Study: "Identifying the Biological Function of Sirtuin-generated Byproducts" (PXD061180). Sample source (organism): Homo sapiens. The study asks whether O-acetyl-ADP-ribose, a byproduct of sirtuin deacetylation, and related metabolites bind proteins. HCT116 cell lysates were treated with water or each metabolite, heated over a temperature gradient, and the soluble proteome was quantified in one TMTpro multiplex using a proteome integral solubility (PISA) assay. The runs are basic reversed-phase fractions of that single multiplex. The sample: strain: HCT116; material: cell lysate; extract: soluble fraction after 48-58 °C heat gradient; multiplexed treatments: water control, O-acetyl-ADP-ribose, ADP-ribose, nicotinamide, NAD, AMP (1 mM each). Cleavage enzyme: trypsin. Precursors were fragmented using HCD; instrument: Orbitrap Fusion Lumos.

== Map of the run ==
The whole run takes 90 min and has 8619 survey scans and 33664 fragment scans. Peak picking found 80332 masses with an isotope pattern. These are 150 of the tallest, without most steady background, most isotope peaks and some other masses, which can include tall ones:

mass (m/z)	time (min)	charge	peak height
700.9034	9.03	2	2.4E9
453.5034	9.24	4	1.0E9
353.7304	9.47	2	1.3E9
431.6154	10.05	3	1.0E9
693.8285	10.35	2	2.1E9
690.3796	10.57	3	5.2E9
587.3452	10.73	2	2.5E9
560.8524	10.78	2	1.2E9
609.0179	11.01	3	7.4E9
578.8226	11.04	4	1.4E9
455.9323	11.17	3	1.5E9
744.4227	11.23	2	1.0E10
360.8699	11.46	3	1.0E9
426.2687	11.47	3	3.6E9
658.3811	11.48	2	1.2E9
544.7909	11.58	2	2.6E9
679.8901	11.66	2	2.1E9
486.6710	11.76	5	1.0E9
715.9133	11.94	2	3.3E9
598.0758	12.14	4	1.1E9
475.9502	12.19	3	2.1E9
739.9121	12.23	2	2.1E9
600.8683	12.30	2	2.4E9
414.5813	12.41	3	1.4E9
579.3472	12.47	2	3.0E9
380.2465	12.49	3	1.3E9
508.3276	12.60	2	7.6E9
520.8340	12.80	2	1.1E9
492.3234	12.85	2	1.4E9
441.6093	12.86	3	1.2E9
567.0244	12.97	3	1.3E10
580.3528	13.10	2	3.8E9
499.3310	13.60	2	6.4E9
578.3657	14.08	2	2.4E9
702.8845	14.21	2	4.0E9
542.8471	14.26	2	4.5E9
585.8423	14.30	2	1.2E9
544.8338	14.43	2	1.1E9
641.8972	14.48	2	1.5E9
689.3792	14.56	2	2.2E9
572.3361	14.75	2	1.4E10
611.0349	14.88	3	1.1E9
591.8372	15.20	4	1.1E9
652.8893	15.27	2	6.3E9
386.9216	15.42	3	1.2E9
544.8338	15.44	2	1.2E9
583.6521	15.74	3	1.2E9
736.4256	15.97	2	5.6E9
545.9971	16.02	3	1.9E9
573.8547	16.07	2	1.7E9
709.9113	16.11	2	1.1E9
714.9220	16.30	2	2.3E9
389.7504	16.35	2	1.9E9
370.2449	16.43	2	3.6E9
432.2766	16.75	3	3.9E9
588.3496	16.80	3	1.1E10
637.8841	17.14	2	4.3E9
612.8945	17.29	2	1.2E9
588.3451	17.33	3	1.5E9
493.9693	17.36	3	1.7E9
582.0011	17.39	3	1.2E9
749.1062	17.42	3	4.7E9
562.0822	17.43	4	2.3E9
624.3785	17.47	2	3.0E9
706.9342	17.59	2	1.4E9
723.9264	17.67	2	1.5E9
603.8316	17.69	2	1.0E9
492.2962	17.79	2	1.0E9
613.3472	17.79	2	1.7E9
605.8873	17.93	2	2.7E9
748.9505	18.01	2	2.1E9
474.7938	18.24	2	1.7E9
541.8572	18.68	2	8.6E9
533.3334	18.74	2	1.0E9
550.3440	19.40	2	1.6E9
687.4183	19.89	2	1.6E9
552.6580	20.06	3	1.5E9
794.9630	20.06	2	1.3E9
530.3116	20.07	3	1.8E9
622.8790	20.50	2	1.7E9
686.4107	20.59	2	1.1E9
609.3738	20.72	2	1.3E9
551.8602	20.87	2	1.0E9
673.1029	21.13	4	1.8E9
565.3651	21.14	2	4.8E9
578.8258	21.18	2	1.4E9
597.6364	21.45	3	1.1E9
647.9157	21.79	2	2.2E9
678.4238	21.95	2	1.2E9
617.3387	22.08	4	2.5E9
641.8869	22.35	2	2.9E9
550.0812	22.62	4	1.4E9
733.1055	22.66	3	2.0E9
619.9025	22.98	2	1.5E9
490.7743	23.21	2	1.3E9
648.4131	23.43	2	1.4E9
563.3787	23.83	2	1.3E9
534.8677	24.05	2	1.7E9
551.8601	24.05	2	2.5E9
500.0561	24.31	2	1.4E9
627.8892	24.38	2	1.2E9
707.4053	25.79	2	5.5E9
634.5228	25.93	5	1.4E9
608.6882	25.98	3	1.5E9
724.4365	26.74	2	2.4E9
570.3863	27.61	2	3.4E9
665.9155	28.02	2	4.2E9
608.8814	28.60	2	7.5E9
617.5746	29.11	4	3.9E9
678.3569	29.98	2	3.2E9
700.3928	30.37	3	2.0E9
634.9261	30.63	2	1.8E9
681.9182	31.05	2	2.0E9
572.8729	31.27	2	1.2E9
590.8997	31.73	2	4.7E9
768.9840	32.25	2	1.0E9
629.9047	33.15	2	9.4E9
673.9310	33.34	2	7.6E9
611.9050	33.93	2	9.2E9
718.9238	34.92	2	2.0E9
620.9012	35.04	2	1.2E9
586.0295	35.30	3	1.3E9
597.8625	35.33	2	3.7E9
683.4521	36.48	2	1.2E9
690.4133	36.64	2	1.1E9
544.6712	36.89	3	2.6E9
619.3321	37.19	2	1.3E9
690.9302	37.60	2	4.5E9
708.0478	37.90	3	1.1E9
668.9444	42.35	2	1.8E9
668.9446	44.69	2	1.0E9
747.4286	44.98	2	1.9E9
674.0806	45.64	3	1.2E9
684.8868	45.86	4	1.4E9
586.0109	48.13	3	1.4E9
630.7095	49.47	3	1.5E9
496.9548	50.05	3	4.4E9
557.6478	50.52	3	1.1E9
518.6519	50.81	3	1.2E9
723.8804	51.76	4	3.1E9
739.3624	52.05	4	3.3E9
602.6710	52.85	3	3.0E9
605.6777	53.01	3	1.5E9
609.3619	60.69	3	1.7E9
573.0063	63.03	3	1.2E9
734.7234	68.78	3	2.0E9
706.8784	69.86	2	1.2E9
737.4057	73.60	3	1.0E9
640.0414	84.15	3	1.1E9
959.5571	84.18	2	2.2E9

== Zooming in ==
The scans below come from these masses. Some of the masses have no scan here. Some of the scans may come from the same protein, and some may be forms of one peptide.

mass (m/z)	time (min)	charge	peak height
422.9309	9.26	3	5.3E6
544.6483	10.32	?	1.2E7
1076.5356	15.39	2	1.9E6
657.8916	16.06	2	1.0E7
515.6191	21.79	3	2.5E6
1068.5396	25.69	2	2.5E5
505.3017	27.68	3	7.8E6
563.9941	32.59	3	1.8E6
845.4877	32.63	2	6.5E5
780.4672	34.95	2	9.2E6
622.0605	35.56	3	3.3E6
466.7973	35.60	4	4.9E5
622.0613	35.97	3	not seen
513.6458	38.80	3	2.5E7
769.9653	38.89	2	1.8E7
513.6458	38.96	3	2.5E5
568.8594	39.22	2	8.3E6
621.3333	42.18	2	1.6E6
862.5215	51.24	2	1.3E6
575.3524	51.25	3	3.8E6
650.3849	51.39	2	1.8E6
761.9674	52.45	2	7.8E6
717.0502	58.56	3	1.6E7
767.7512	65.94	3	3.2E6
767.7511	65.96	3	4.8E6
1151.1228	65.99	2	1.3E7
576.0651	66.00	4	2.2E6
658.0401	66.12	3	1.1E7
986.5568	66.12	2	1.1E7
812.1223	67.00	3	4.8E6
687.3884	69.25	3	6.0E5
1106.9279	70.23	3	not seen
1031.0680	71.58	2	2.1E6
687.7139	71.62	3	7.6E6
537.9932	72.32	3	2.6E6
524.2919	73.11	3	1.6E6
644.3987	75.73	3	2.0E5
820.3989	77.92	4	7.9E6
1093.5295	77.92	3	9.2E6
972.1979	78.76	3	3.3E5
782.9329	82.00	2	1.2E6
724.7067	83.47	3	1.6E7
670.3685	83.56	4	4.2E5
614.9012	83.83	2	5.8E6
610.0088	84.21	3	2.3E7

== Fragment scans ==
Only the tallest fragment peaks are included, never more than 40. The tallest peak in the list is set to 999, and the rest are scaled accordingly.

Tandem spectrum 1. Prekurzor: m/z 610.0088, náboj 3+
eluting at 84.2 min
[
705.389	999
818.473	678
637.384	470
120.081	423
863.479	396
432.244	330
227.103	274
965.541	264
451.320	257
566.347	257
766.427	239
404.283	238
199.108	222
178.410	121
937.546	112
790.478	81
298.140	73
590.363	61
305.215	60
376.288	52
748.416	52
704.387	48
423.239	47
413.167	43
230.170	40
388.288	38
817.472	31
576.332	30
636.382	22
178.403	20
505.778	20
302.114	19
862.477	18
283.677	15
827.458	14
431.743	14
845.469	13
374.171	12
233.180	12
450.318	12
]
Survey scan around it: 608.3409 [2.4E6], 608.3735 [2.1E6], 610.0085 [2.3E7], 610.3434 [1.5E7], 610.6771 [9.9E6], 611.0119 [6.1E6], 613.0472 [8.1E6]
Call: (+304.21)-VWDLFPEADK(+304.21)
Est. probability: 0.99
Fragment annotation: immonium F = 120.081 | internal PE-CO = 199.108 | internal PE = 227.103 | y2²⁺ = 283.677 | internal PEA = 298.140 | internal WD = 302.114 | tag ion = 305.215 | internal FPE = 374.171 | a1 = 376.288 | b1 = 404.283 | internal PEAD = 413.167 | y5-H2O²⁺ = 423.239 | y5²⁺ = 432.244 | y1 = 451.320 | y6²⁺ = 505.778 | y2 = 566.347 | b2 = 590.363 | y3 = 637.384 | b3 = 705.389 | y4-H2O = 748.416 | y4 = 766.427 | a4 = 790.478 | b4 = 818.473 | y5-H2O = 845.469 | y5 = 863.479 | a5 = 937.546 | b5 = 965.541

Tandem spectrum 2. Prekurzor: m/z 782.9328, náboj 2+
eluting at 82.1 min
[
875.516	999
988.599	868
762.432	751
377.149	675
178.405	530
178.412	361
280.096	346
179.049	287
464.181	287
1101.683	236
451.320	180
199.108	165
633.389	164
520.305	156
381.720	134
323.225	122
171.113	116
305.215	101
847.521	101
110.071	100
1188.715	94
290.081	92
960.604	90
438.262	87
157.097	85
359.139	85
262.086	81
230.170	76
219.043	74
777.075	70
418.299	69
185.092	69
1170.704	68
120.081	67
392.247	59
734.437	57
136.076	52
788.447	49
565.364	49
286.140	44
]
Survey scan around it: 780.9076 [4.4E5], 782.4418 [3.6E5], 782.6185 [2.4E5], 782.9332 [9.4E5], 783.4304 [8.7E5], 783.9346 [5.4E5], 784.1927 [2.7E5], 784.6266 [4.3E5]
Call: (+304.21)-SQLELLISPTC(+57.02)
Est. probability: 0.99
Fragment annotation: internal SP-CO = 157.097 | internal PT-CO = 171.113 | y1 = 179.049 | internal SP = 185.092 | internal PT = 199.108 | y2-H2O = 262.086 | y2 = 280.096 | internal SPT = 286.140 | tag ion = 305.215 | y3-H2O = 359.139 | y3 = 377.149 | b1 = 392.247 | y4 = 464.181 | b2 = 520.305 | b3 = 633.389 | a4 = 734.437 | b4 = 762.432 | a5 = 847.521 | b5 = 875.516 | a6 = 960.604 | b6 = 988.599 | b7 = 1101.683 | b8-H2O = 1170.704 | b8 = 1188.715

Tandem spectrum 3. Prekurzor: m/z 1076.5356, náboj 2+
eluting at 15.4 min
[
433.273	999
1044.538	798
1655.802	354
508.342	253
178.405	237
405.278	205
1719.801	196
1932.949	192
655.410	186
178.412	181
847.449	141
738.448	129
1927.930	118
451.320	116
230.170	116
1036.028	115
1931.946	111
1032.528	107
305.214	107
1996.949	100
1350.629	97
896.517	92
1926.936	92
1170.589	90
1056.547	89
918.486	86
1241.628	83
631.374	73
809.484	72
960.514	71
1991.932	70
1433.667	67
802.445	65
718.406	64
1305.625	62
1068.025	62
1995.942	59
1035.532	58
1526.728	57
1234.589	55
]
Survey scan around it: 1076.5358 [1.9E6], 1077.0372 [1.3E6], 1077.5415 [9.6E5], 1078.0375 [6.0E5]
Call: (+304.21)-QPTSEANC(+57.02)SAM(+15.99)FGK(+304.21)
Est. probability: 0.99
Fragment annotation: tag ion = 305.214 | a1 = 405.278 | b1 = 433.273 | y1 = 451.320 | y2 = 508.342 | b3 = 631.374 | y3 = 655.410 | b4 = 718.406 | y4-CH4SO = 738.448 | y4 = 802.445 | y5-CH4SO = 809.484 | b5 = 847.449 | y6-CH4SO = 896.517 | b6 = 918.486 | y6 = 960.514 | b7 = 1032.528 | p-CH4SO²⁺ = 1044.538 | y7-CH4SO = 1056.547 | p-NH3²⁺ = 1068.025 | y8-CH4SO = 1170.589 | y8 = 1234.589 | y9-CH4SO = 1241.628 | y9 = 1305.625 | b10 = 1350.629 | b11-CH4SO = 1433.667 | y13-CH4SO = 1655.802 | y13 = 1719.801

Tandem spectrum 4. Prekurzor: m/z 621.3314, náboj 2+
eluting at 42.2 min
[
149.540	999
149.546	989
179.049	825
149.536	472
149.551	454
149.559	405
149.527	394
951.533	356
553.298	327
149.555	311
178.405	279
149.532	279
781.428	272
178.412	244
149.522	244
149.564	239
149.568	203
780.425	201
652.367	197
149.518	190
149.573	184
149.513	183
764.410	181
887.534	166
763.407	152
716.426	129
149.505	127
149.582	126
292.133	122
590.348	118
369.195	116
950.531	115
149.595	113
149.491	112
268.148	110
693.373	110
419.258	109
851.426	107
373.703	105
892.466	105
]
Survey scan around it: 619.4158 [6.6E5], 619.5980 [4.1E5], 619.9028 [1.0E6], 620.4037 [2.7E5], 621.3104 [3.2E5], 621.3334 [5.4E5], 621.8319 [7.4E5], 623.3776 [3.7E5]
Call: (+304.21)-TM(+15.99)VQLGIC(+57.02)
Est. probability: 0.99
Fragment annotation: y1 = 179.049 | y2 = 292.133 | b2 = 553.298 | b3 = 652.367 | b4-CH4SO = 716.426 | b4 = 780.425 | b6 = 950.531

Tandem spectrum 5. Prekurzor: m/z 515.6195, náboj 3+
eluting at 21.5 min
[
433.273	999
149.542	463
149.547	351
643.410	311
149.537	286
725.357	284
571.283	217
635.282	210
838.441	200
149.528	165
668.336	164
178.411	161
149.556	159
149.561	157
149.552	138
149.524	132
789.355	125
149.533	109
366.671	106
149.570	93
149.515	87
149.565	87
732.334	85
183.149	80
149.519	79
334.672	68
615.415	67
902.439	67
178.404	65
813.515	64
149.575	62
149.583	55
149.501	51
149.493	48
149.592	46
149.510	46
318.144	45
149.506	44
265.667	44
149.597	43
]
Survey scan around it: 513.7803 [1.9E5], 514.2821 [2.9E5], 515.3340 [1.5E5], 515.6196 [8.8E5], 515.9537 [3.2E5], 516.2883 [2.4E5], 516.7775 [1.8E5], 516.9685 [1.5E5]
Call: (+304.21)-QPLLGPPESM(+15.99)R
Est. probability: 0.99
Fragment annotation: y5²⁺ = 318.144 | y6-CH4SO²⁺ = 334.672 | y6²⁺ = 366.671 | b1 = 433.273 | y5-CH4SO = 571.283 | a3 = 615.415 | y5 = 635.282 | b3 = 643.410 | y6-CH4SO = 668.336 | y7-CH4SO = 725.357 | y6 = 732.334 | y7 = 789.355 | b5 = 813.515 | y8-CH4SO = 838.441 | y8 = 902.439

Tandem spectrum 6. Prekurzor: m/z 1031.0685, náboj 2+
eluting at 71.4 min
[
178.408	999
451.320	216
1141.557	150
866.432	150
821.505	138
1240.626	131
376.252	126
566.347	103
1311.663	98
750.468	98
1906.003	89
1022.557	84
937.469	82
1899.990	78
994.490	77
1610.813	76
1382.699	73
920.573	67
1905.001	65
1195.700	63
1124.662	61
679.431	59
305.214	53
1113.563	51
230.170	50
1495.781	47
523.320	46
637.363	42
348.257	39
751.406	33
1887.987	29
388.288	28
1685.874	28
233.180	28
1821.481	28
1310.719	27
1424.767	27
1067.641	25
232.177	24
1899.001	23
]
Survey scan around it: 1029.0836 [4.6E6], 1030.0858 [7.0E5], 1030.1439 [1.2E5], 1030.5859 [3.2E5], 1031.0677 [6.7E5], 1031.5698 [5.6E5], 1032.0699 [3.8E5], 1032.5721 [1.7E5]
Call: (+304.21)-AFNNDAGFVAALDK(+304.21)
Est. probability: 0.99
Fragment annotation: tag ion = 305.214 | a1 = 348.257 | b1 = 376.252 | y1 = 451.320 | b2 = 523.320 | y2 = 566.347 | b3 = 637.363 | y3 = 679.431 | y4 = 750.468 | b4 = 751.406 | y5 = 821.505 | b5 = 866.432 | y6 = 920.573 | b6 = 937.469 | b7 = 994.490 | p-NH3²⁺ = 1022.557 | y7 = 1067.641 | a8 = 1113.563 | y8 = 1124.662 | b8 = 1141.557 | y9 = 1195.700 | b9 = 1240.626 | y10 = 1310.719 | b10 = 1311.663 | b11 = 1382.699 | y11 = 1424.767 | b12 = 1495.781 | b13 = 1610.813 | y13 = 1685.874

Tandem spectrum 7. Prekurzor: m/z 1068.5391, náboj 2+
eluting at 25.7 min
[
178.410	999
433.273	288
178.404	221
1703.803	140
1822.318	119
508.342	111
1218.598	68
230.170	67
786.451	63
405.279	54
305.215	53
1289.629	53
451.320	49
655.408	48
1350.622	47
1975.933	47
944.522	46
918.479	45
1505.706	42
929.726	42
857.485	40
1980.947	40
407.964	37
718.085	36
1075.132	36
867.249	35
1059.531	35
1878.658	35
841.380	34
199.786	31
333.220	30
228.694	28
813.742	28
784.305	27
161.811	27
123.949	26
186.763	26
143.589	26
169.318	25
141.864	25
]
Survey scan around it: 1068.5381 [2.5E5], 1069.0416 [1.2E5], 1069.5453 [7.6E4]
Against scan 3, the neutral mass is about 15.99 Da lighter. Shared peaks include scan 3's b1, b6, b10, y1, y2 and y3. Shifted by that mass: scan 3's y4 to 786.451, y6 to 944.522, y8 to 1218.598, y9 to 1289.629, y13 to 1703.803.
Call: (+304.21)-QPTSEANC(+57.02)SAMFGK(+304.21)
Est. probability: 0.99
Fragment annotation: tag ion = 305.215 | a1 = 405.279 | b1 = 433.273 | y1 = 451.320 | y2 = 508.342 | y3 = 655.408 | y4 = 786.451 | y5 = 857.485 | b6 = 918.479 | y6 = 944.522 | p-H2O²⁺ = 1059.531 | y8 = 1218.598 | y9 = 1289.629 | b10 = 1350.622 | y11 = 1505.706 | y13 = 1703.803

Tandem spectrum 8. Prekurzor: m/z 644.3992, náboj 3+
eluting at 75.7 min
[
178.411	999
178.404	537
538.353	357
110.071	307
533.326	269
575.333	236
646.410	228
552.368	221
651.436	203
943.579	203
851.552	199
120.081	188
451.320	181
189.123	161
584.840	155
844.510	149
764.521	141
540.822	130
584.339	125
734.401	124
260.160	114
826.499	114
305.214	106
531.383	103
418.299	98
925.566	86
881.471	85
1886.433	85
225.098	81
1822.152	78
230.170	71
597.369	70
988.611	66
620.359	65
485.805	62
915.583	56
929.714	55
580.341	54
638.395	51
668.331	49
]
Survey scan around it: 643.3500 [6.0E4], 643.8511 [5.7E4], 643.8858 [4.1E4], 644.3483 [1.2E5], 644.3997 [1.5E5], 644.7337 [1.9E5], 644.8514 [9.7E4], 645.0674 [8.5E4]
Call: (+304.21)-LDLPTVHSIISK(+304.21)
Est. probability: 0.99
Fragment annotation: immonium H = 110.071 | internal HS = 225.098 | tag ion = 305.214 | b1 = 418.299 | y1 = 451.320 | y6-H2O²⁺ = 485.805 | b2 = 533.326 | y2 = 538.353 | b7²⁺ = 540.822 | b8-H2O²⁺ = 575.333 | b8²⁺ = 584.339 | b8²⁺ iso1 = 584.840 | p-H2O³⁺ = 638.395 | b3 = 646.410 | y3 = 651.436 | y4 = 764.521 | b5-H2O = 826.499 | b5 = 844.510 | y5 = 851.552 | a6 = 915.583 | b6-H2O = 925.566 | b6 = 943.579 | y6 = 988.611

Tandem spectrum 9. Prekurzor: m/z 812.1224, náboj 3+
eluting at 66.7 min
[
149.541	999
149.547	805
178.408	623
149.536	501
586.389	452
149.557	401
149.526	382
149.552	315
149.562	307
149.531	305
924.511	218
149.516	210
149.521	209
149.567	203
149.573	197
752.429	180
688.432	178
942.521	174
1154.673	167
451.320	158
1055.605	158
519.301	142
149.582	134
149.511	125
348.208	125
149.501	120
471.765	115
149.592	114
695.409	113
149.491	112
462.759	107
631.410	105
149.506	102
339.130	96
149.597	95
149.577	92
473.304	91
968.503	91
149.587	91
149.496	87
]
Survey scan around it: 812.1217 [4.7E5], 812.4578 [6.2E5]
Call: (+304.21)-PALPDGSLVIQASEGPM(+15.99)K(+304.21)
Est. probability: 0.98
Fragment annotation: y3²⁺ = 348.208 | y1 = 451.320 | b2 = 473.304 | b3 = 586.389 | y3-CH4SO = 631.410 | y4-CH4SO = 688.432 | y3 = 695.409 | y4 = 752.429 | b7-H2O = 924.511 | b7 = 942.521 | y6 = 968.503 | b8 = 1055.605 | b9 = 1154.673

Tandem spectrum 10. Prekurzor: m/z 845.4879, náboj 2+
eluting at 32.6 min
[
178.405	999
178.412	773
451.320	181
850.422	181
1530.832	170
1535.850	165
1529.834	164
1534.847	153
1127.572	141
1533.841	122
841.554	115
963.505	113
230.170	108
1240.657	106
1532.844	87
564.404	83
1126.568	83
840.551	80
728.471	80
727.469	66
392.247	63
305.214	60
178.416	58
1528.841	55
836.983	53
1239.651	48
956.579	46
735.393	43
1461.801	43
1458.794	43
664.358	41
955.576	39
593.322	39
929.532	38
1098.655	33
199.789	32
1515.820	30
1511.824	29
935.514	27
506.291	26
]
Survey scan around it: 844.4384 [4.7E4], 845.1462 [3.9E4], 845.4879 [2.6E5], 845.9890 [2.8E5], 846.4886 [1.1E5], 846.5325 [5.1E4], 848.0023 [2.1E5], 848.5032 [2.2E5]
Call: (+304.21)-SNSAADLYIK(+304.21)
Est. probability: 0.99
Fragment annotation: tag ion = 305.214 | b1 = 392.247 | y1 = 451.320 | b2 = 506.291 | y2 = 564.404 | b3 = 593.322 | b4 = 664.358 | y3 = 727.469 | b5 = 735.393 | p-NH3²⁺ = 836.983 | y4 = 840.551 | b6 = 850.422 | a7 = 935.514 | y5 = 955.576 | y5 iso1 = 956.579 | b7 = 963.505 | b8 = 1126.568 | b9 = 1239.651

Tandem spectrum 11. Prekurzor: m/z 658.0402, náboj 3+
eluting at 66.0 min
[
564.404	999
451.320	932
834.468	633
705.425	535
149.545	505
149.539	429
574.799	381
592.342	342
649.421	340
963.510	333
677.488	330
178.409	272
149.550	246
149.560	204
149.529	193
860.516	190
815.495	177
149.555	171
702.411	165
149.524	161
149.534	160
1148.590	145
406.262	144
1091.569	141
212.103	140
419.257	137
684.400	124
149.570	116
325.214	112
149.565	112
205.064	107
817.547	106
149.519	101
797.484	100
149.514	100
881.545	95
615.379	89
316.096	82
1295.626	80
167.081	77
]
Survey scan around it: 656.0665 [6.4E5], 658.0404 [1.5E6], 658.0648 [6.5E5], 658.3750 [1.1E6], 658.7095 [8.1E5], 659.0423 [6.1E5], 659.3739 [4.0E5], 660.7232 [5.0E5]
Call: (+304.21)-TWLEEQGM(+15.99)ILK(+304.21)
Est. probability: 0.99
Fragment annotation: internal GM(+15.99) = 205.064 | b1 = 406.262 | y1 = 451.320 | y2 = 564.404 | b2 = 592.342 | y3 = 677.488 | b3 = 705.425 | y5-CH4SO = 817.547 | b4 = 834.468 | y5 = 881.545 | b5 = 963.510 | b6 = 1091.569 | b7 = 1148.590 | b8 = 1295.626

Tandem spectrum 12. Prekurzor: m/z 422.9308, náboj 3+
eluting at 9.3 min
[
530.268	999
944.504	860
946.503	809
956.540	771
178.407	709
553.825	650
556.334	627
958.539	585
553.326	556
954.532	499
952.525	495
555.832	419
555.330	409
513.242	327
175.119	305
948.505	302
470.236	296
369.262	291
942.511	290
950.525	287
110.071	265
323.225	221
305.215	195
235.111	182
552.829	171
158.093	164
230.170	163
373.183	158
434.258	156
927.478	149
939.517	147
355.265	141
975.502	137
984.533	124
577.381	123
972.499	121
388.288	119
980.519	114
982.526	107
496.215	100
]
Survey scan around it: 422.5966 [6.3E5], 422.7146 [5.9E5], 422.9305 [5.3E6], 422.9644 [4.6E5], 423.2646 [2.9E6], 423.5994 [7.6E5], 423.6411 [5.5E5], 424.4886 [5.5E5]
Call: (+304.21)-K(+304.21)PGSGGR
Est. probability: 0.35
Could also be: (+304.21)-K(+304.21)PSGGGR 0.35; (+304.21)-K(+304.21)SPGGGR 0.05
Fragment annotation (first sequence): y1-NH3 = 158.093 | y1 = 175.119 | tag ion = 305.215 | b1²⁺ = 369.262 | y6-NH3 = 513.242 | y6 = 530.268

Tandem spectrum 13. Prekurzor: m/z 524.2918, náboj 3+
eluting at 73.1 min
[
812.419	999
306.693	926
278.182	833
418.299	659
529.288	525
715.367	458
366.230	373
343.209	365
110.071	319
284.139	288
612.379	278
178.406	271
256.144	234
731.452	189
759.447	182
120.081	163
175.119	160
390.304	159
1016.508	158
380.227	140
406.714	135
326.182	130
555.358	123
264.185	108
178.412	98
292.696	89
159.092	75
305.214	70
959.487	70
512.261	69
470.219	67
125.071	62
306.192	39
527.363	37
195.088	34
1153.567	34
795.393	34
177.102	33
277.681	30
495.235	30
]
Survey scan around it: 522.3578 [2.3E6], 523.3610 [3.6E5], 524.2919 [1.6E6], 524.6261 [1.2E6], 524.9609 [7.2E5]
Call: (+304.21)-IHGFPWWPAR
Est. probability: 0.99
Fragment annotation: immonium H = 110.071 | immonium F = 120.081 | immonium W = 159.092 | y1 = 175.119 | internal HG = 195.088 | internal PW-CO = 256.144 | b2²⁺ = 278.182 | internal PW = 284.139 | tag ion = 305.214 | b3²⁺ = 306.693 | y3-NH3 = 326.182 | y3 = 343.209 | b4²⁺ = 380.227 | a1 = 390.304 | y6²⁺ = 406.714 | b1 = 418.299 | internal PWW = 470.219 | y4-NH3 = 512.261 | a2 = 527.363 | y4 = 529.288 | b2 = 555.358 | b3 = 612.379 | y5 = 715.367 | a4 = 731.452 | b4 = 759.447 | y6-NH3 = 795.393 | y6 = 812.419 | y7 = 959.487 | y8 = 1016.508 | y9 = 1153.567

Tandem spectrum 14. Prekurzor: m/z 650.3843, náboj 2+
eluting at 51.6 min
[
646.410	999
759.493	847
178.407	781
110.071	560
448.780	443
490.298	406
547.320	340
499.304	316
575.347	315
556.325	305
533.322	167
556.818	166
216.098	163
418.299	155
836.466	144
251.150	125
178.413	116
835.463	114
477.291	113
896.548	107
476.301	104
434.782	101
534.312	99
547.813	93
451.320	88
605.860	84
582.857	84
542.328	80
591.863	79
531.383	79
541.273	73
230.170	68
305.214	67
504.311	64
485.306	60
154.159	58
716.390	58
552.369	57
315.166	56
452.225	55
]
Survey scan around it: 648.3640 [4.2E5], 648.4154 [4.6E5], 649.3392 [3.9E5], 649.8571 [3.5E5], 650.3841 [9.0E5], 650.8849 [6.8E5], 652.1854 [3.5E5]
Call: (+304.21)-LIDLHTNVA
Est. probability: 0.99
Fragment annotation: immonium H = 110.071 | internal TN = 216.098 | internal LH = 251.150 | tag ion = 305.214 | internal TNV = 315.166 | b1 = 418.299 | b5²⁺ = 448.780 | internal HTNV = 452.225 | b6-H2O²⁺ = 490.298 | b6²⁺ = 499.304 | b2 = 531.383 | y5 = 541.273 | b7-H2O²⁺ = 547.320 | b7-NH3²⁺ = 547.813 | b7²⁺ = 556.325 | b8²⁺ = 605.860 | b3 = 646.410 | b4 = 759.493 | b5 = 896.548

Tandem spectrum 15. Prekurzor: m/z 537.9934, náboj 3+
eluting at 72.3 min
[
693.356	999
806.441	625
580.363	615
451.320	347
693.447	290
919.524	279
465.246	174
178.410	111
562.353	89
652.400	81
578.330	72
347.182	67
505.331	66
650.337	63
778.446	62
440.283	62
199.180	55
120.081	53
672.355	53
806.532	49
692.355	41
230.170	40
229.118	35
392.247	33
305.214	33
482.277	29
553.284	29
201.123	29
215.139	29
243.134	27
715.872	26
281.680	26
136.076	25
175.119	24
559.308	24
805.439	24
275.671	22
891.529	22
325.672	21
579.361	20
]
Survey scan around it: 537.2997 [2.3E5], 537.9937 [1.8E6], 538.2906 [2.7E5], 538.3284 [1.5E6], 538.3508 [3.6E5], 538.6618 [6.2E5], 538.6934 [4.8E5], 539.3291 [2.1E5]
Call: (+304.21)-C(+57.02)IDILIEK(+304.21)
Est. probability: 0.99
Fragment annotation: internal ID-CO = 201.123 | internal IE-CO = 215.139 | internal ID = 229.118 | internal IE = 243.134 | y2-H2O²⁺ = 281.680 | tag ion = 305.214 | y1 = 451.320 | b1 = 465.246 | y2-H2O = 562.353 | b2 = 578.330 | y2 = 580.363 | b3 = 693.356 | y3 = 693.447 | a4 = 778.446 | b4 = 806.441 | y4 = 806.532 | a5 = 891.529 | b5 = 919.524

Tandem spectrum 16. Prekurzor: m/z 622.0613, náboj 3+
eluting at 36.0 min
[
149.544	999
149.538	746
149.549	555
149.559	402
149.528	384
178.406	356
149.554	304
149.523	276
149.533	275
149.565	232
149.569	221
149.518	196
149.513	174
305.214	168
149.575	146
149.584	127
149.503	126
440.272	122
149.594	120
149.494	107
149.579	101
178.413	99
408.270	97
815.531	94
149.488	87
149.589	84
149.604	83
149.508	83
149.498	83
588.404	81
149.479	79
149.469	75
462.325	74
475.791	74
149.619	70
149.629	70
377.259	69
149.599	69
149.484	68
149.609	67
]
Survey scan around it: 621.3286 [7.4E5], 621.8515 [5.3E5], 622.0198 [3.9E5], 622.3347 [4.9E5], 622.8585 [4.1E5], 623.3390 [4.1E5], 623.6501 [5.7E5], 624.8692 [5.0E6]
Call: (+304.21)-VLAPGHAVPPAVK(+304.21)
Est. probability: 0.25
Fragment annotation: tag ion = 305.214 | y5²⁺ = 408.270 | b6²⁺ = 440.272 | b7²⁺ = 475.791 | b3 = 588.404 | y5 = 815.531

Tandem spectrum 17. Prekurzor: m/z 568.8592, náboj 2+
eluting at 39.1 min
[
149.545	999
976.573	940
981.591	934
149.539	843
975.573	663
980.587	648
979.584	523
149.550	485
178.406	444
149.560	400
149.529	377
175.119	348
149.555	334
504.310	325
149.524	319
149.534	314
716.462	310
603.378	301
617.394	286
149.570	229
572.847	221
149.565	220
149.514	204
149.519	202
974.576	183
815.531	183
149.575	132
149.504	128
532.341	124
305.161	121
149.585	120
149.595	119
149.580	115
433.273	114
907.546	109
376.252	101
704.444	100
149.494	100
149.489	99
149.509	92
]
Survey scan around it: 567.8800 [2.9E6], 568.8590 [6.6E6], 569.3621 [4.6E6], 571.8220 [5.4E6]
Call: (+304.21)-QVAIVFR
Est. probability: 0.90
Fragment annotation: y1 = 175.119 | y2-NH3 = 305.161 | b1 = 433.273 | b2 = 532.341 | b3 = 603.378 | y6 = 704.444 | b4 = 716.462 | b5 = 815.531

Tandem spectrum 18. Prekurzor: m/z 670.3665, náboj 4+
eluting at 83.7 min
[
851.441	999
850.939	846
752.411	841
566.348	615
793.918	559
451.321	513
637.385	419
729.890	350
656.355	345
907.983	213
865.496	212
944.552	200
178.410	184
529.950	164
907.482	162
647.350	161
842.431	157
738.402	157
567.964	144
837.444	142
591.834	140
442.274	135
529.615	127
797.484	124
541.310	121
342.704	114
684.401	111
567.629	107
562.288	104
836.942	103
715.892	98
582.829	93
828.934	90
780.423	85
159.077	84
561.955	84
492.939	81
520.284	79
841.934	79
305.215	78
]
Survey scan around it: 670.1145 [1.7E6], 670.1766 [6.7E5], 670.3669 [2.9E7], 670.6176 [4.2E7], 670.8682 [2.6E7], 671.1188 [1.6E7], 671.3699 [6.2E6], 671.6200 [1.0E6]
Call: (+304.21)-HLEIFHTEFQNLLDADK(+304.21)
Est. probability: 0.99
Fragment annotation: tag ion = 305.215 | b3²⁺ = 342.704 | b1 = 442.274 | y1 = 451.321 | b10³⁺ = 529.615 | b10³⁺ iso1 = 529.950 | b6²⁺ = 541.310 | y2 = 566.348 | b11³⁺ = 567.629 | b11³⁺ iso1 = 567.964 | b7-H2O²⁺ = 582.829 | b7²⁺ = 591.834 | y3 = 637.385 | b8-H2O²⁺ = 647.350 | b8²⁺ = 656.355 | b3 = 684.401 | b9²⁺ = 729.890 | y4 = 752.411 | b10²⁺ = 793.918 | b4 = 797.484 | b11-H2O²⁺ = 841.934 | b11-NH3²⁺ = 842.431 | b11²⁺ = 850.939 | b11²⁺ iso1 = 851.441 | y5 = 865.496 | b12²⁺ = 907.482 | b12²⁺ iso1 = 907.983 | b5 = 944.552

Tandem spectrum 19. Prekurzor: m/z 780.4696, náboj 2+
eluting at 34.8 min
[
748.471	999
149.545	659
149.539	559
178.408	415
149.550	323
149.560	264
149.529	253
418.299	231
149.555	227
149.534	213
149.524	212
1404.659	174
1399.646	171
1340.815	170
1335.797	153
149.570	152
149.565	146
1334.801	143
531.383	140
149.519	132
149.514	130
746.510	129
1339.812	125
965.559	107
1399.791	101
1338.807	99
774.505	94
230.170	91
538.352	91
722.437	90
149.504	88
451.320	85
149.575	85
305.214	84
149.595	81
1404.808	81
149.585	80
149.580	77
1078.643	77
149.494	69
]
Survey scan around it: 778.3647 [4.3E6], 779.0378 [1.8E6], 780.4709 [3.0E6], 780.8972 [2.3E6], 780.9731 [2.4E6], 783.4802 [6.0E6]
Call: (+304.21)-LISGVM(+15.99)TSK(+304.21)
Est. probability: 0.90
Fragment annotation: tag ion = 305.214 | b1 = 418.299 | y1 = 451.320 | b2 = 531.383 | y2 = 538.352 | y4-CH4SO = 722.437 | a5 = 746.510 | p-CH4SO²⁺ = 748.471 | b5 = 774.505 | y7-CH4SO = 965.559 | y8-CH4SO = 1078.643

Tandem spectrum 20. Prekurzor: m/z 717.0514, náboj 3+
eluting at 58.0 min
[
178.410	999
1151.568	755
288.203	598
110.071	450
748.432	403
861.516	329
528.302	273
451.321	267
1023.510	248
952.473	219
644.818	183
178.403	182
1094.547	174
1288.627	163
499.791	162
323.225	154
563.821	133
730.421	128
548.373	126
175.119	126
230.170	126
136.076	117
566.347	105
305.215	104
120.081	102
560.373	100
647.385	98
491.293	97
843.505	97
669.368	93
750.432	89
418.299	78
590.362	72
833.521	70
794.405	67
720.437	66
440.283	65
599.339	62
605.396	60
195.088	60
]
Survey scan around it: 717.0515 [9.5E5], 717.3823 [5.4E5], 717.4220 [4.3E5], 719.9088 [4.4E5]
Call: (+304.21)-WVGTIHGAAGTVYEDLR
Est. probability: 0.99
Fragment annotation: immonium H = 110.071 | immonium Y = 136.076 | y1 = 175.119 | internal HG = 195.088 | y2 = 288.203 | tag ion = 305.215 | b1 = 491.293 | b6²⁺ = 499.791 | b7²⁺ = 528.302 | b8²⁺ = 563.821 | b2 = 590.362 | b9²⁺ = 599.339 | y12²⁺ = 644.818 | b3 = 647.385 | b11-H2O²⁺ = 669.368 | a4 = 720.437 | b4-H2O = 730.421 | b4 = 748.432 | y6 = 794.405 | a5 = 833.521 | b5-H2O = 843.505 | b5 = 861.516 | y8 = 952.473 | y9 = 1023.510 | y10 = 1094.547 | y11 = 1151.568 | y12 = 1288.627

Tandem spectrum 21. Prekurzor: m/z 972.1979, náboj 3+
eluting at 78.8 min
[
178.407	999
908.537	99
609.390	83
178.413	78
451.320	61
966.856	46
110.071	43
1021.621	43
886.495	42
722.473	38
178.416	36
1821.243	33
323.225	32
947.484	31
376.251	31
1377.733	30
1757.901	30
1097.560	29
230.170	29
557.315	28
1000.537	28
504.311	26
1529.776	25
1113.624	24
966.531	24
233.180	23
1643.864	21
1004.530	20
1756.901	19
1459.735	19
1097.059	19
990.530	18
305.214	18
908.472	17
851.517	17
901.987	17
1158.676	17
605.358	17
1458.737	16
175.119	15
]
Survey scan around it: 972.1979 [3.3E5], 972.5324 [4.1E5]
Call: (+304.21)-AQTE(-18.01)GINISEEALNHLGEIGTK(+304.21)
Est. probability: 0.80
Could also be: (+304.21)-AQT(-18.01)EGINISEEALNHLGEIGTK(+304.21) 0.05
Fragment annotation (first sequence): immonium H = 110.071 | tag ion = 305.214 | b1 = 376.251 | y1 = 451.320 | b2 = 504.311 | b3 = 605.358 | y3 = 609.390 | y4 = 722.473 | y5 = 851.517 | b6 = 886.495 | y6 = 908.537 | b15²⁺ = 947.484 | p-NH3³⁺ = 966.531 | b7 = 1000.537 | y7 = 1021.621 | b18²⁺ = 1097.059 | b18²⁺ iso1 = 1097.560 | b8 = 1113.624 | y8 = 1158.676 | b11 = 1458.737 | b11 iso1 = 1459.735 | b12 = 1529.776 | b14 = 1756.901 | b14 iso1 = 1757.901

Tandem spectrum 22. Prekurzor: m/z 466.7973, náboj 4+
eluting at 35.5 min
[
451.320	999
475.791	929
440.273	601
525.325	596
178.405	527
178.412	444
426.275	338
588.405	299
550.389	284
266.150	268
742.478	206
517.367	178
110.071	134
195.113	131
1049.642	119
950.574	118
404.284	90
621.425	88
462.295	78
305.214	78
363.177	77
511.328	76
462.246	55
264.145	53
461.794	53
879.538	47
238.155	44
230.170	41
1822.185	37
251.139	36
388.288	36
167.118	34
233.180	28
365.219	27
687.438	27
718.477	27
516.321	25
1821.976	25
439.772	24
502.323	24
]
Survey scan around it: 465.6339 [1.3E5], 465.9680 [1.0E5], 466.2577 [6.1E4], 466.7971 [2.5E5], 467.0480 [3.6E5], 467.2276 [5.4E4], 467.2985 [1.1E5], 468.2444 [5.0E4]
Call: (+304.21)-VLAPGHAVPPAVK(+304.21)
Est. probability: 0.99
Fragment annotation: immonium H = 110.071 | internal PP-CO = 167.118 | internal PP = 195.113 | internal PPA = 266.150 | tag ion = 305.214 | internal APGH = 363.177 | internal AVPP = 365.219 | b1 = 404.284 | b6²⁺ = 440.273 | y1 = 451.320 | internal PGHAV = 462.246 | p-H2O⁴⁺ = 462.295 | b7²⁺ = 475.791 | b8-H2O²⁺ = 516.321 | b2 = 517.367 | b8²⁺ = 525.325 | y2 = 550.389 | b3 = 588.405 | y3 = 621.425 | y4 = 718.477 | b5 = 742.478 | b6 = 879.538 | b7 = 950.574 | b8 = 1049.642

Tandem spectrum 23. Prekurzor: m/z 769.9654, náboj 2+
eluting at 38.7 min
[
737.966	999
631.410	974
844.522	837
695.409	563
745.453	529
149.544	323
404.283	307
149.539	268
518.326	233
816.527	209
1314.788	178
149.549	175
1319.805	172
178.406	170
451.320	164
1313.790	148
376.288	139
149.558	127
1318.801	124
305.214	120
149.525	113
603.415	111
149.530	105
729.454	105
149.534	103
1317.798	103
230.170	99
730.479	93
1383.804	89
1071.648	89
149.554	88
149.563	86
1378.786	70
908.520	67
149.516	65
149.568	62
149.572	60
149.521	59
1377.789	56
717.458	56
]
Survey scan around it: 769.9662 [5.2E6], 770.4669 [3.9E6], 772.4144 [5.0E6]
Call: (+304.21)-VNINVPM(+15.99)K(+304.21)
Est. probability: 0.99
Fragment annotation: tag ion = 305.214 | a1 = 376.288 | b1 = 404.283 | y1 = 451.320 | b2 = 518.326 | a3 = 603.415 | b3 = 631.410 | y3 = 695.409 | a4 = 717.458 | y4-CH4SO = 730.479 | p-CH4SO²⁺ = 737.966 | b4 = 745.453 | a5 = 816.527 | b5 = 844.522 | y5 = 908.520 | y7-CH4SO = 1071.648

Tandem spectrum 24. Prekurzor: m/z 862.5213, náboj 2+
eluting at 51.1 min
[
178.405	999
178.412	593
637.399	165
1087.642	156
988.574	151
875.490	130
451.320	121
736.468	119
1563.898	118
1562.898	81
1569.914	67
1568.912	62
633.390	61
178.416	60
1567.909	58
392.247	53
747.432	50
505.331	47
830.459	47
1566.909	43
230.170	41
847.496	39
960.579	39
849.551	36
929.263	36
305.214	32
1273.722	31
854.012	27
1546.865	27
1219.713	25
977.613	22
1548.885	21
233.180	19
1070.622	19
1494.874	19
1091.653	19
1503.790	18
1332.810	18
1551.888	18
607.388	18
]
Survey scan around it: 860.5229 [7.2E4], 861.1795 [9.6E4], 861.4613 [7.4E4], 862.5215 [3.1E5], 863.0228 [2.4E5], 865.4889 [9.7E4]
Call: (+304.21)-SLQNQIVWK(+304.21)
Est. probability: 0.99
Fragment annotation: tag ion = 305.214 | b1 = 392.247 | y1 = 451.320 | b2 = 505.331 | b3 = 633.390 | y2 = 637.399 | y3 = 736.468 | b4 = 747.432 | a5 = 847.496 | y4 = 849.551 | p-NH3²⁺ = 854.012 | b5 = 875.490 | y5-NH3 = 960.579 | y5 = 977.613 | b6 = 988.574 | b7-NH3 = 1070.622 | b7 = 1087.642 | y6 = 1091.653 | y7 = 1219.713 | b8 = 1273.722

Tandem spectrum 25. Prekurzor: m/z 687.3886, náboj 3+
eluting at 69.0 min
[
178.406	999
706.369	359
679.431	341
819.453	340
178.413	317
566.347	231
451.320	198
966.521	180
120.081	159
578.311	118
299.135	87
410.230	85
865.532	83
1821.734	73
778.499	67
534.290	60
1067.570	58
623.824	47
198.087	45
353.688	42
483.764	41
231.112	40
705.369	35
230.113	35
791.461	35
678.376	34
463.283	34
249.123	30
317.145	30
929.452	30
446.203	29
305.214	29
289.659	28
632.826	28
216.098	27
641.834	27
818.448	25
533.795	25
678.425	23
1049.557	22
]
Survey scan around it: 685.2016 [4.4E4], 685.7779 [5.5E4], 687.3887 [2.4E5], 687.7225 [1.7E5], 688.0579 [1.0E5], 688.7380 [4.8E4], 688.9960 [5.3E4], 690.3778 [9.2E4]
Call: (+304.21)-SADQLFTQSVLDK(+304.21)
Est. probability: 0.99
Fragment annotation: immonium F = 120.081 | internal QS-H2O = 198.087 | internal QS = 216.098 | internal TQ = 230.113 | internal FT-H2O = 231.112 | internal FT = 249.123 | internal TQS-H2O = 299.135 | tag ion = 305.214 | internal TQS = 317.145 | y1 = 451.320 | b2 = 463.283 | y2 = 566.347 | b3 = 578.311 | a4 = 678.376 | y3 = 679.431 | b4 = 706.369 | y4 = 778.499 | a5 = 791.461 | b5 = 819.453 | y5 = 865.532 | b6 = 966.521 | b7-H2O = 1049.557 | b7 = 1067.570

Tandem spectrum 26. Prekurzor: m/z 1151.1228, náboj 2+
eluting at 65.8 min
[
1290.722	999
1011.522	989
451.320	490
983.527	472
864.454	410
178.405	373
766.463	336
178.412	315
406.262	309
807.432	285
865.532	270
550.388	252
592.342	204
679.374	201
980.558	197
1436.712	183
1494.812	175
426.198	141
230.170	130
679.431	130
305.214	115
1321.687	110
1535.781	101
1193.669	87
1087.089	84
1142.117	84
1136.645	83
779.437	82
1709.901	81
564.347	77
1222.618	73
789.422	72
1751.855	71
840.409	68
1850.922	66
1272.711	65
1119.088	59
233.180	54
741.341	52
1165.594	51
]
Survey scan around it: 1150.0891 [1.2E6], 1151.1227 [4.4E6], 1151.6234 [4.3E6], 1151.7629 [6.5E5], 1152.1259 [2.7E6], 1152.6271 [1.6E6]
Call: (+304.21)-TWSQGFPGGVDVSEVK(+304.21)
Est. probability: 0.99
Fragment annotation: tag ion = 305.214 | b1 = 406.262 | internal PGGVD = 426.198 | y1 = 451.320 | y2 = 550.388 | a2 = 564.347 | b2 = 592.342 | b3 = 679.374 | y3 = 679.431 | y4 = 766.463 | a4 = 779.437 | b4-H2O = 789.422 | b4 = 807.432 | b5 = 864.454 | y5 = 865.532 | y6 = 980.558 | a6 = 983.527 | b6 = 1011.522 | y8 = 1136.645 | p-H2O²⁺ = 1142.117 | b8 = 1165.594 | y9 = 1193.669 | b9 = 1222.618 | y10-H2O = 1272.711 | y10 = 1290.722 | b10 = 1321.687 | b11 = 1436.712 | y12 = 1494.812 | b12 = 1535.781 | y14 = 1709.901 | b14 = 1751.855 | b15 = 1850.922

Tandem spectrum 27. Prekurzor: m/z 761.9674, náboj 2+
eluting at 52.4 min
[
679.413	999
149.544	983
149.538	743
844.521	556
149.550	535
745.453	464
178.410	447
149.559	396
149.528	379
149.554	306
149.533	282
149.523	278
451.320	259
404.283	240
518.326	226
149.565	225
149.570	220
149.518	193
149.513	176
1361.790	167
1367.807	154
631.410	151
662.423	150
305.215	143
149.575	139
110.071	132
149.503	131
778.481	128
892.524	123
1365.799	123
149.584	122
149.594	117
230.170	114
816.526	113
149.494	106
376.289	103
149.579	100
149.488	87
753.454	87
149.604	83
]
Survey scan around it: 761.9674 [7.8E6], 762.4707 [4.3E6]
Compared with scan 23, this peptide measures about 16.00 Da lighter. The peaks in common include that scan's b1, b2, b3, b4, b5 and y1. Shifted by that mass: that scan's y3 to 679.413, y5 to 892.524.
Call: (+304.21)-VNINVPMK(+304.21)
Est. probability: 0.99
Fragment annotation: tag ion = 305.215 | a1 = 376.289 | b1 = 404.283 | y1 = 451.320 | b2 = 518.326 | b3 = 631.410 | y3 = 679.413 | b4 = 745.453 | p-NH3²⁺ = 753.454 | y4 = 778.481 | a5 = 816.526 | b5 = 844.521 | y5 = 892.524

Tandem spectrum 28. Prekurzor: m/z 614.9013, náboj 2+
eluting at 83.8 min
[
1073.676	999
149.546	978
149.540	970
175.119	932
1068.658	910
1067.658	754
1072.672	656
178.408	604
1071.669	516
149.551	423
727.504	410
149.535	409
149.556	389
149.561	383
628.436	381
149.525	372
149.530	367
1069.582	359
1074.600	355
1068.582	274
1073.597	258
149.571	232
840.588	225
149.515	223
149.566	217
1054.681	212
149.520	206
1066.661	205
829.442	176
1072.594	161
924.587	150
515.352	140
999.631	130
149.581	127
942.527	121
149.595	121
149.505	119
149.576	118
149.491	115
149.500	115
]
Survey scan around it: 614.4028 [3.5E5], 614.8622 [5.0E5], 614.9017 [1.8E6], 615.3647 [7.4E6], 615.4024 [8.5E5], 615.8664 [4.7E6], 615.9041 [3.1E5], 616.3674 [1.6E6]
Call: (+304.21)-PLLVLVDR
Est. probability: 0.98
Fragment annotation: y1 = 175.119 | b2 = 515.352 | b3 = 628.436 | b4 = 727.504 | b5 = 840.588 | b7 = 1054.681

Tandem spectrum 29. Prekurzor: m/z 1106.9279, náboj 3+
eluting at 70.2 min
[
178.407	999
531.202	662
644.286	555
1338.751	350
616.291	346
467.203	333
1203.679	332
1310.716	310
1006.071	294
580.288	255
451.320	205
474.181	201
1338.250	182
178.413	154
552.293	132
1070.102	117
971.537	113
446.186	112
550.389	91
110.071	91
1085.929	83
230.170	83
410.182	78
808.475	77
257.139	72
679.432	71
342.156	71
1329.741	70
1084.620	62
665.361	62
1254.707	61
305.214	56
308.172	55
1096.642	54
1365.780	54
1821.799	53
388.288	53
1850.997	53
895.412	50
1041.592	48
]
Call: (+42.01)-M(+15.99)FHGIPATPGIGAPGNK(+304.21)PELYEEVK(+304.21)
Est. probability: 0.99
Fragment annotation: immonium H = 110.071 | tag ion = 305.214 | internal HGI = 308.172 | internal FHG = 342.156 | b3-CH4SO = 410.182 | a3 = 446.186 | y1 = 451.320 | b4-CH4SO = 467.203 | b3 = 474.181 | b4 = 531.202 | y2 = 550.389 | b5-CH4SO = 580.288 | a5 = 616.291 | b5 = 644.286 | y3 = 679.432 | y4 = 808.475 | b8-H2O = 895.412 | y5 = 971.537 | y12²⁺ = 1006.071 | y13²⁺ = 1041.592 | y14²⁺ = 1070.102 | y6 = 1084.620 | y17²⁺ = 1203.679 | y8 = 1310.716 | y20-NH3²⁺ = 1329.741 | y20²⁺ = 1338.250 | y20²⁺ iso1 = 1338.751

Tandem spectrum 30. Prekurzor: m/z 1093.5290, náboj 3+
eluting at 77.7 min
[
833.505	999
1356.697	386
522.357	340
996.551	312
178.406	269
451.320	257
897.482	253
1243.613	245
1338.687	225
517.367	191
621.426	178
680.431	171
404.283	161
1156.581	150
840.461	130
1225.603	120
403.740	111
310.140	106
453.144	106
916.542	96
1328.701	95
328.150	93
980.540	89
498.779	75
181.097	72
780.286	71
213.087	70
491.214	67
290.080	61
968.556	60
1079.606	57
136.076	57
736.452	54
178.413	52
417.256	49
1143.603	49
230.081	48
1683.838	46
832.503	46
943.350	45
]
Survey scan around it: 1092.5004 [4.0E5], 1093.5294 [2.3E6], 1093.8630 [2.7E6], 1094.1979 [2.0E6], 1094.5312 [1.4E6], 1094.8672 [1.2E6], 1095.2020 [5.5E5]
Call: (+304.21)-VLYC(+57.02)GVC(+57.02)SLPTEYC(+57.02)EYM(+15.99)PDVAK(+304.21)
Est. probability: 0.99
Fragment annotation: immonium Y = 136.076 | internal PD = 213.087 | internal C(+57.02)E = 290.080 | internal PTE-H2O = 310.140 | internal PTE = 328.150 | b1 = 404.283 | y5²⁺ = 417.256 | y1 = 451.320 | internal EYC(+57.02) = 453.144 | internal PTEY = 491.214 | b2 = 517.367 | y2 = 522.357 | y3 = 621.426 | b3 = 680.431 | y4 = 736.452 | internal PTEYC(+57.02)E = 780.286 | y5 = 833.505 | b4 = 840.461 | b5 = 897.482 | y6-CH4SO = 916.542 | a6 = 968.556 | y6 = 980.540 | b6 = 996.551 | y7-CH4SO = 1079.606 | y7 = 1143.603 | b7 = 1156.581 | b8-H2O = 1225.603 | b8 = 1243.613 | a9 = 1328.701 | b9-H2O = 1338.687 | b9 = 1356.697 | b12 = 1683.838

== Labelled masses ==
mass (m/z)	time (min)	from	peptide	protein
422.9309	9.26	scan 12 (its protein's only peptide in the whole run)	(+304.21)-K(+304.21)PGSGGR (only a guess)	DRAP1, if the peptide is right (rests on one peptide)
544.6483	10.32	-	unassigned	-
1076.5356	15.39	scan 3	(+304.21)-QPTSEANC(+57.02)SAM(+15.99)FGK(+304.21)	PDS5A
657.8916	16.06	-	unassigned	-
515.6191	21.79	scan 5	(+304.21)-QPLLGPPESM(+15.99)R	EIF3CL (or a close relative)
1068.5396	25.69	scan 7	(+304.21)-QPTSEANC(+57.02)SAMFGK(+304.21)	PDS5A
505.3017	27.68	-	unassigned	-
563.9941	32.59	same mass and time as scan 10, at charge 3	(+304.21)-SNSAADLYIK(+304.21)	HELZ
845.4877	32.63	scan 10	(+304.21)-SNSAADLYIK(+304.21)	HELZ
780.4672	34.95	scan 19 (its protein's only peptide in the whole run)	(+304.21)-LISGVM(+15.99)TSK(+304.21)	SLC44A1 (rests on one peptide)
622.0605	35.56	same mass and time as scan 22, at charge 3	(+304.21)-VLAPGHAVPPAVK(+304.21)	PLXNB2
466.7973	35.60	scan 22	(+304.21)-VLAPGHAVPPAVK(+304.21)	PLXNB2
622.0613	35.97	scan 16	(+304.21)-VLAPGHAVPPAVK(+304.21) (only a guess)	PLXNB2, if the peptide is right
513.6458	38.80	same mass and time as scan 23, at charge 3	(+304.21)-VNINVPM(+15.99)K(+304.21)	CUL1
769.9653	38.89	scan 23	(+304.21)-VNINVPM(+15.99)K(+304.21)	CUL1
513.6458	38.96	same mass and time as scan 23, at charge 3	(+304.21)-VNINVPM(+15.99)K(+304.21)	CUL1
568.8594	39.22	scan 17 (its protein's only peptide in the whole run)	(+304.21)-QVAIVFR	RELA (rests on one peptide)
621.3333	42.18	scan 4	(+304.21)-TM(+15.99)VQLGIC(+57.02)	EIF3CL (or a close relative)
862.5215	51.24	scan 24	(+304.21)-SLQNQIVWK(+304.21)	ALDH3A2
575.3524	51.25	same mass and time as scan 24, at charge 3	(+304.21)-SLQNQIVWK(+304.21)	ALDH3A2
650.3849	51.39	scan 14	(+304.21)-LIDLHTNVA	SCFD1
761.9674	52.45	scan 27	(+304.21)-VNINVPMK(+304.21)	CUL1
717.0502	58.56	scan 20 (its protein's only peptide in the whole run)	(+304.21)-WVGTIHGAAGTVYEDLR	UBE2C (rests on one peptide)
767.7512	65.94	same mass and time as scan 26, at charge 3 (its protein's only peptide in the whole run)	(+304.21)-TWSQGFPGGVDVSEVK(+304.21)	TOM1L1 (rests on one peptide)
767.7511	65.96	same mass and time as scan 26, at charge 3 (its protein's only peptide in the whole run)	(+304.21)-TWSQGFPGGVDVSEVK(+304.21)	TOM1L1 (rests on one peptide)
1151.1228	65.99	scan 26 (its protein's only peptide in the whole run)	(+304.21)-TWSQGFPGGVDVSEVK(+304.21)	TOM1L1 (rests on one peptide)
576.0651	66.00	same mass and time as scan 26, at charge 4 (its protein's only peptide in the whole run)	(+304.21)-TWSQGFPGGVDVSEVK(+304.21)	TOM1L1 (rests on one peptide)
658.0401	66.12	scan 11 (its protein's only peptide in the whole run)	(+304.21)-TWLEEQGM(+15.99)ILK(+304.21)	LIG1 (rests on one peptide)
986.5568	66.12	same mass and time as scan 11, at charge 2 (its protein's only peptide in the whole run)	(+304.21)-TWLEEQGM(+15.99)ILK(+304.21)	LIG1 (rests on one peptide)
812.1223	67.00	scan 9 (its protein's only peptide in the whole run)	(+304.21)-PALPDGSLVIQASEGPM(+15.99)K(+304.21)	TP53BP2 (rests on one peptide)
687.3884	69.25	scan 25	(+304.21)-SADQLFTQSVLDK(+304.21)	HELZ
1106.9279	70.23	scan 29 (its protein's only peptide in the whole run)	(+42.01)-M(+15.99)FHGIPATPGIGAPGNK(+304.21)PELYEEVK(+304.21)	VPS28 (rests on one peptide)
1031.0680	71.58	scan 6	(+304.21)-AFNNDAGFVAALDK(+304.21)	CUL1
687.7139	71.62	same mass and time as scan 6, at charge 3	(+304.21)-AFNNDAGFVAALDK(+304.21)	CUL1
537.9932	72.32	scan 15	(+304.21)-C(+57.02)IDILIEK(+304.21)	CUL1
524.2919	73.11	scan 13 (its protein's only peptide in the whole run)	(+304.21)-IHGFPWWPAR	PWWP2B (rests on one peptide)
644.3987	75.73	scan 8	(+304.21)-LDLPTVHSIISK(+304.21)	EIF3CL (or a close relative)
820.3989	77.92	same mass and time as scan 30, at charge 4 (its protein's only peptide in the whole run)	(+304.21)-VLYC(+57.02)GVC(+57.02)SLPTEYC(+57.02)EYM(+15.99)PDVAK(+304.21)	DENR (rests on one peptide)
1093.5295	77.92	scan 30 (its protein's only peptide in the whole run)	(+304.21)-VLYC(+57.02)GVC(+57.02)SLPTEYC(+57.02)EYM(+15.99)PDVAK(+304.21)	DENR (rests on one peptide)
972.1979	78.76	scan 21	(+304.21)-AQTE(-18.01)GINISEEALNHLGEIGTK(+304.21) (site uncertain)	RUVBL1
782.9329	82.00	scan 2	(+304.21)-SQLELLISPTC(+57.02)	PDS5A
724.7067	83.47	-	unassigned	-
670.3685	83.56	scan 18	(+304.21)-HLEIFHTEFQNLLDADK(+304.21)	CUL1
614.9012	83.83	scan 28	(+304.21)-PLLVLVDR	SCFD1
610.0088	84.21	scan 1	(+304.21)-VWDLFPEADK(+304.21)	EIF3CL (or a close relative)

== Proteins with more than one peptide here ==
- Scans 1, 4, 5 and 8: 4 peptides of Eukaryotic translation initiation factor 3 subunit C-like protein (EIF3CL, B5ME19). These scans cover residues 613-620, 725-735, 766-775 and 814-825 of its 914 residues. Each could also come from a close relative.
- Scans 2, 3 and 7: 2 peptides of Sister chromatid cohesion protein PDS5 homolog A (PDS5A, Q29RF7). These scans cover residues 525-538 and 571-581 of its 1337 residues.
- Scans 6, 15, 18, 23 and 27: 4 peptides of Cullin-1 (CUL1, Q13616). These scans cover residues 299-315, 384-397, 682-689 and 752-759 of its 776 residues.
- Scans 10 and 25: 2 peptides of Probable helicase with zinc finger domain (HELZ, P42694). These scans cover residues 437-449 and 699-708 of its 1942 residues.
- Scans 14 and 28: 2 peptides of Sec1 family domain-containing protein 1 (SCFD1, Q8WVM8). These scans cover residues 256-263 and 398-406 of its 642 residues.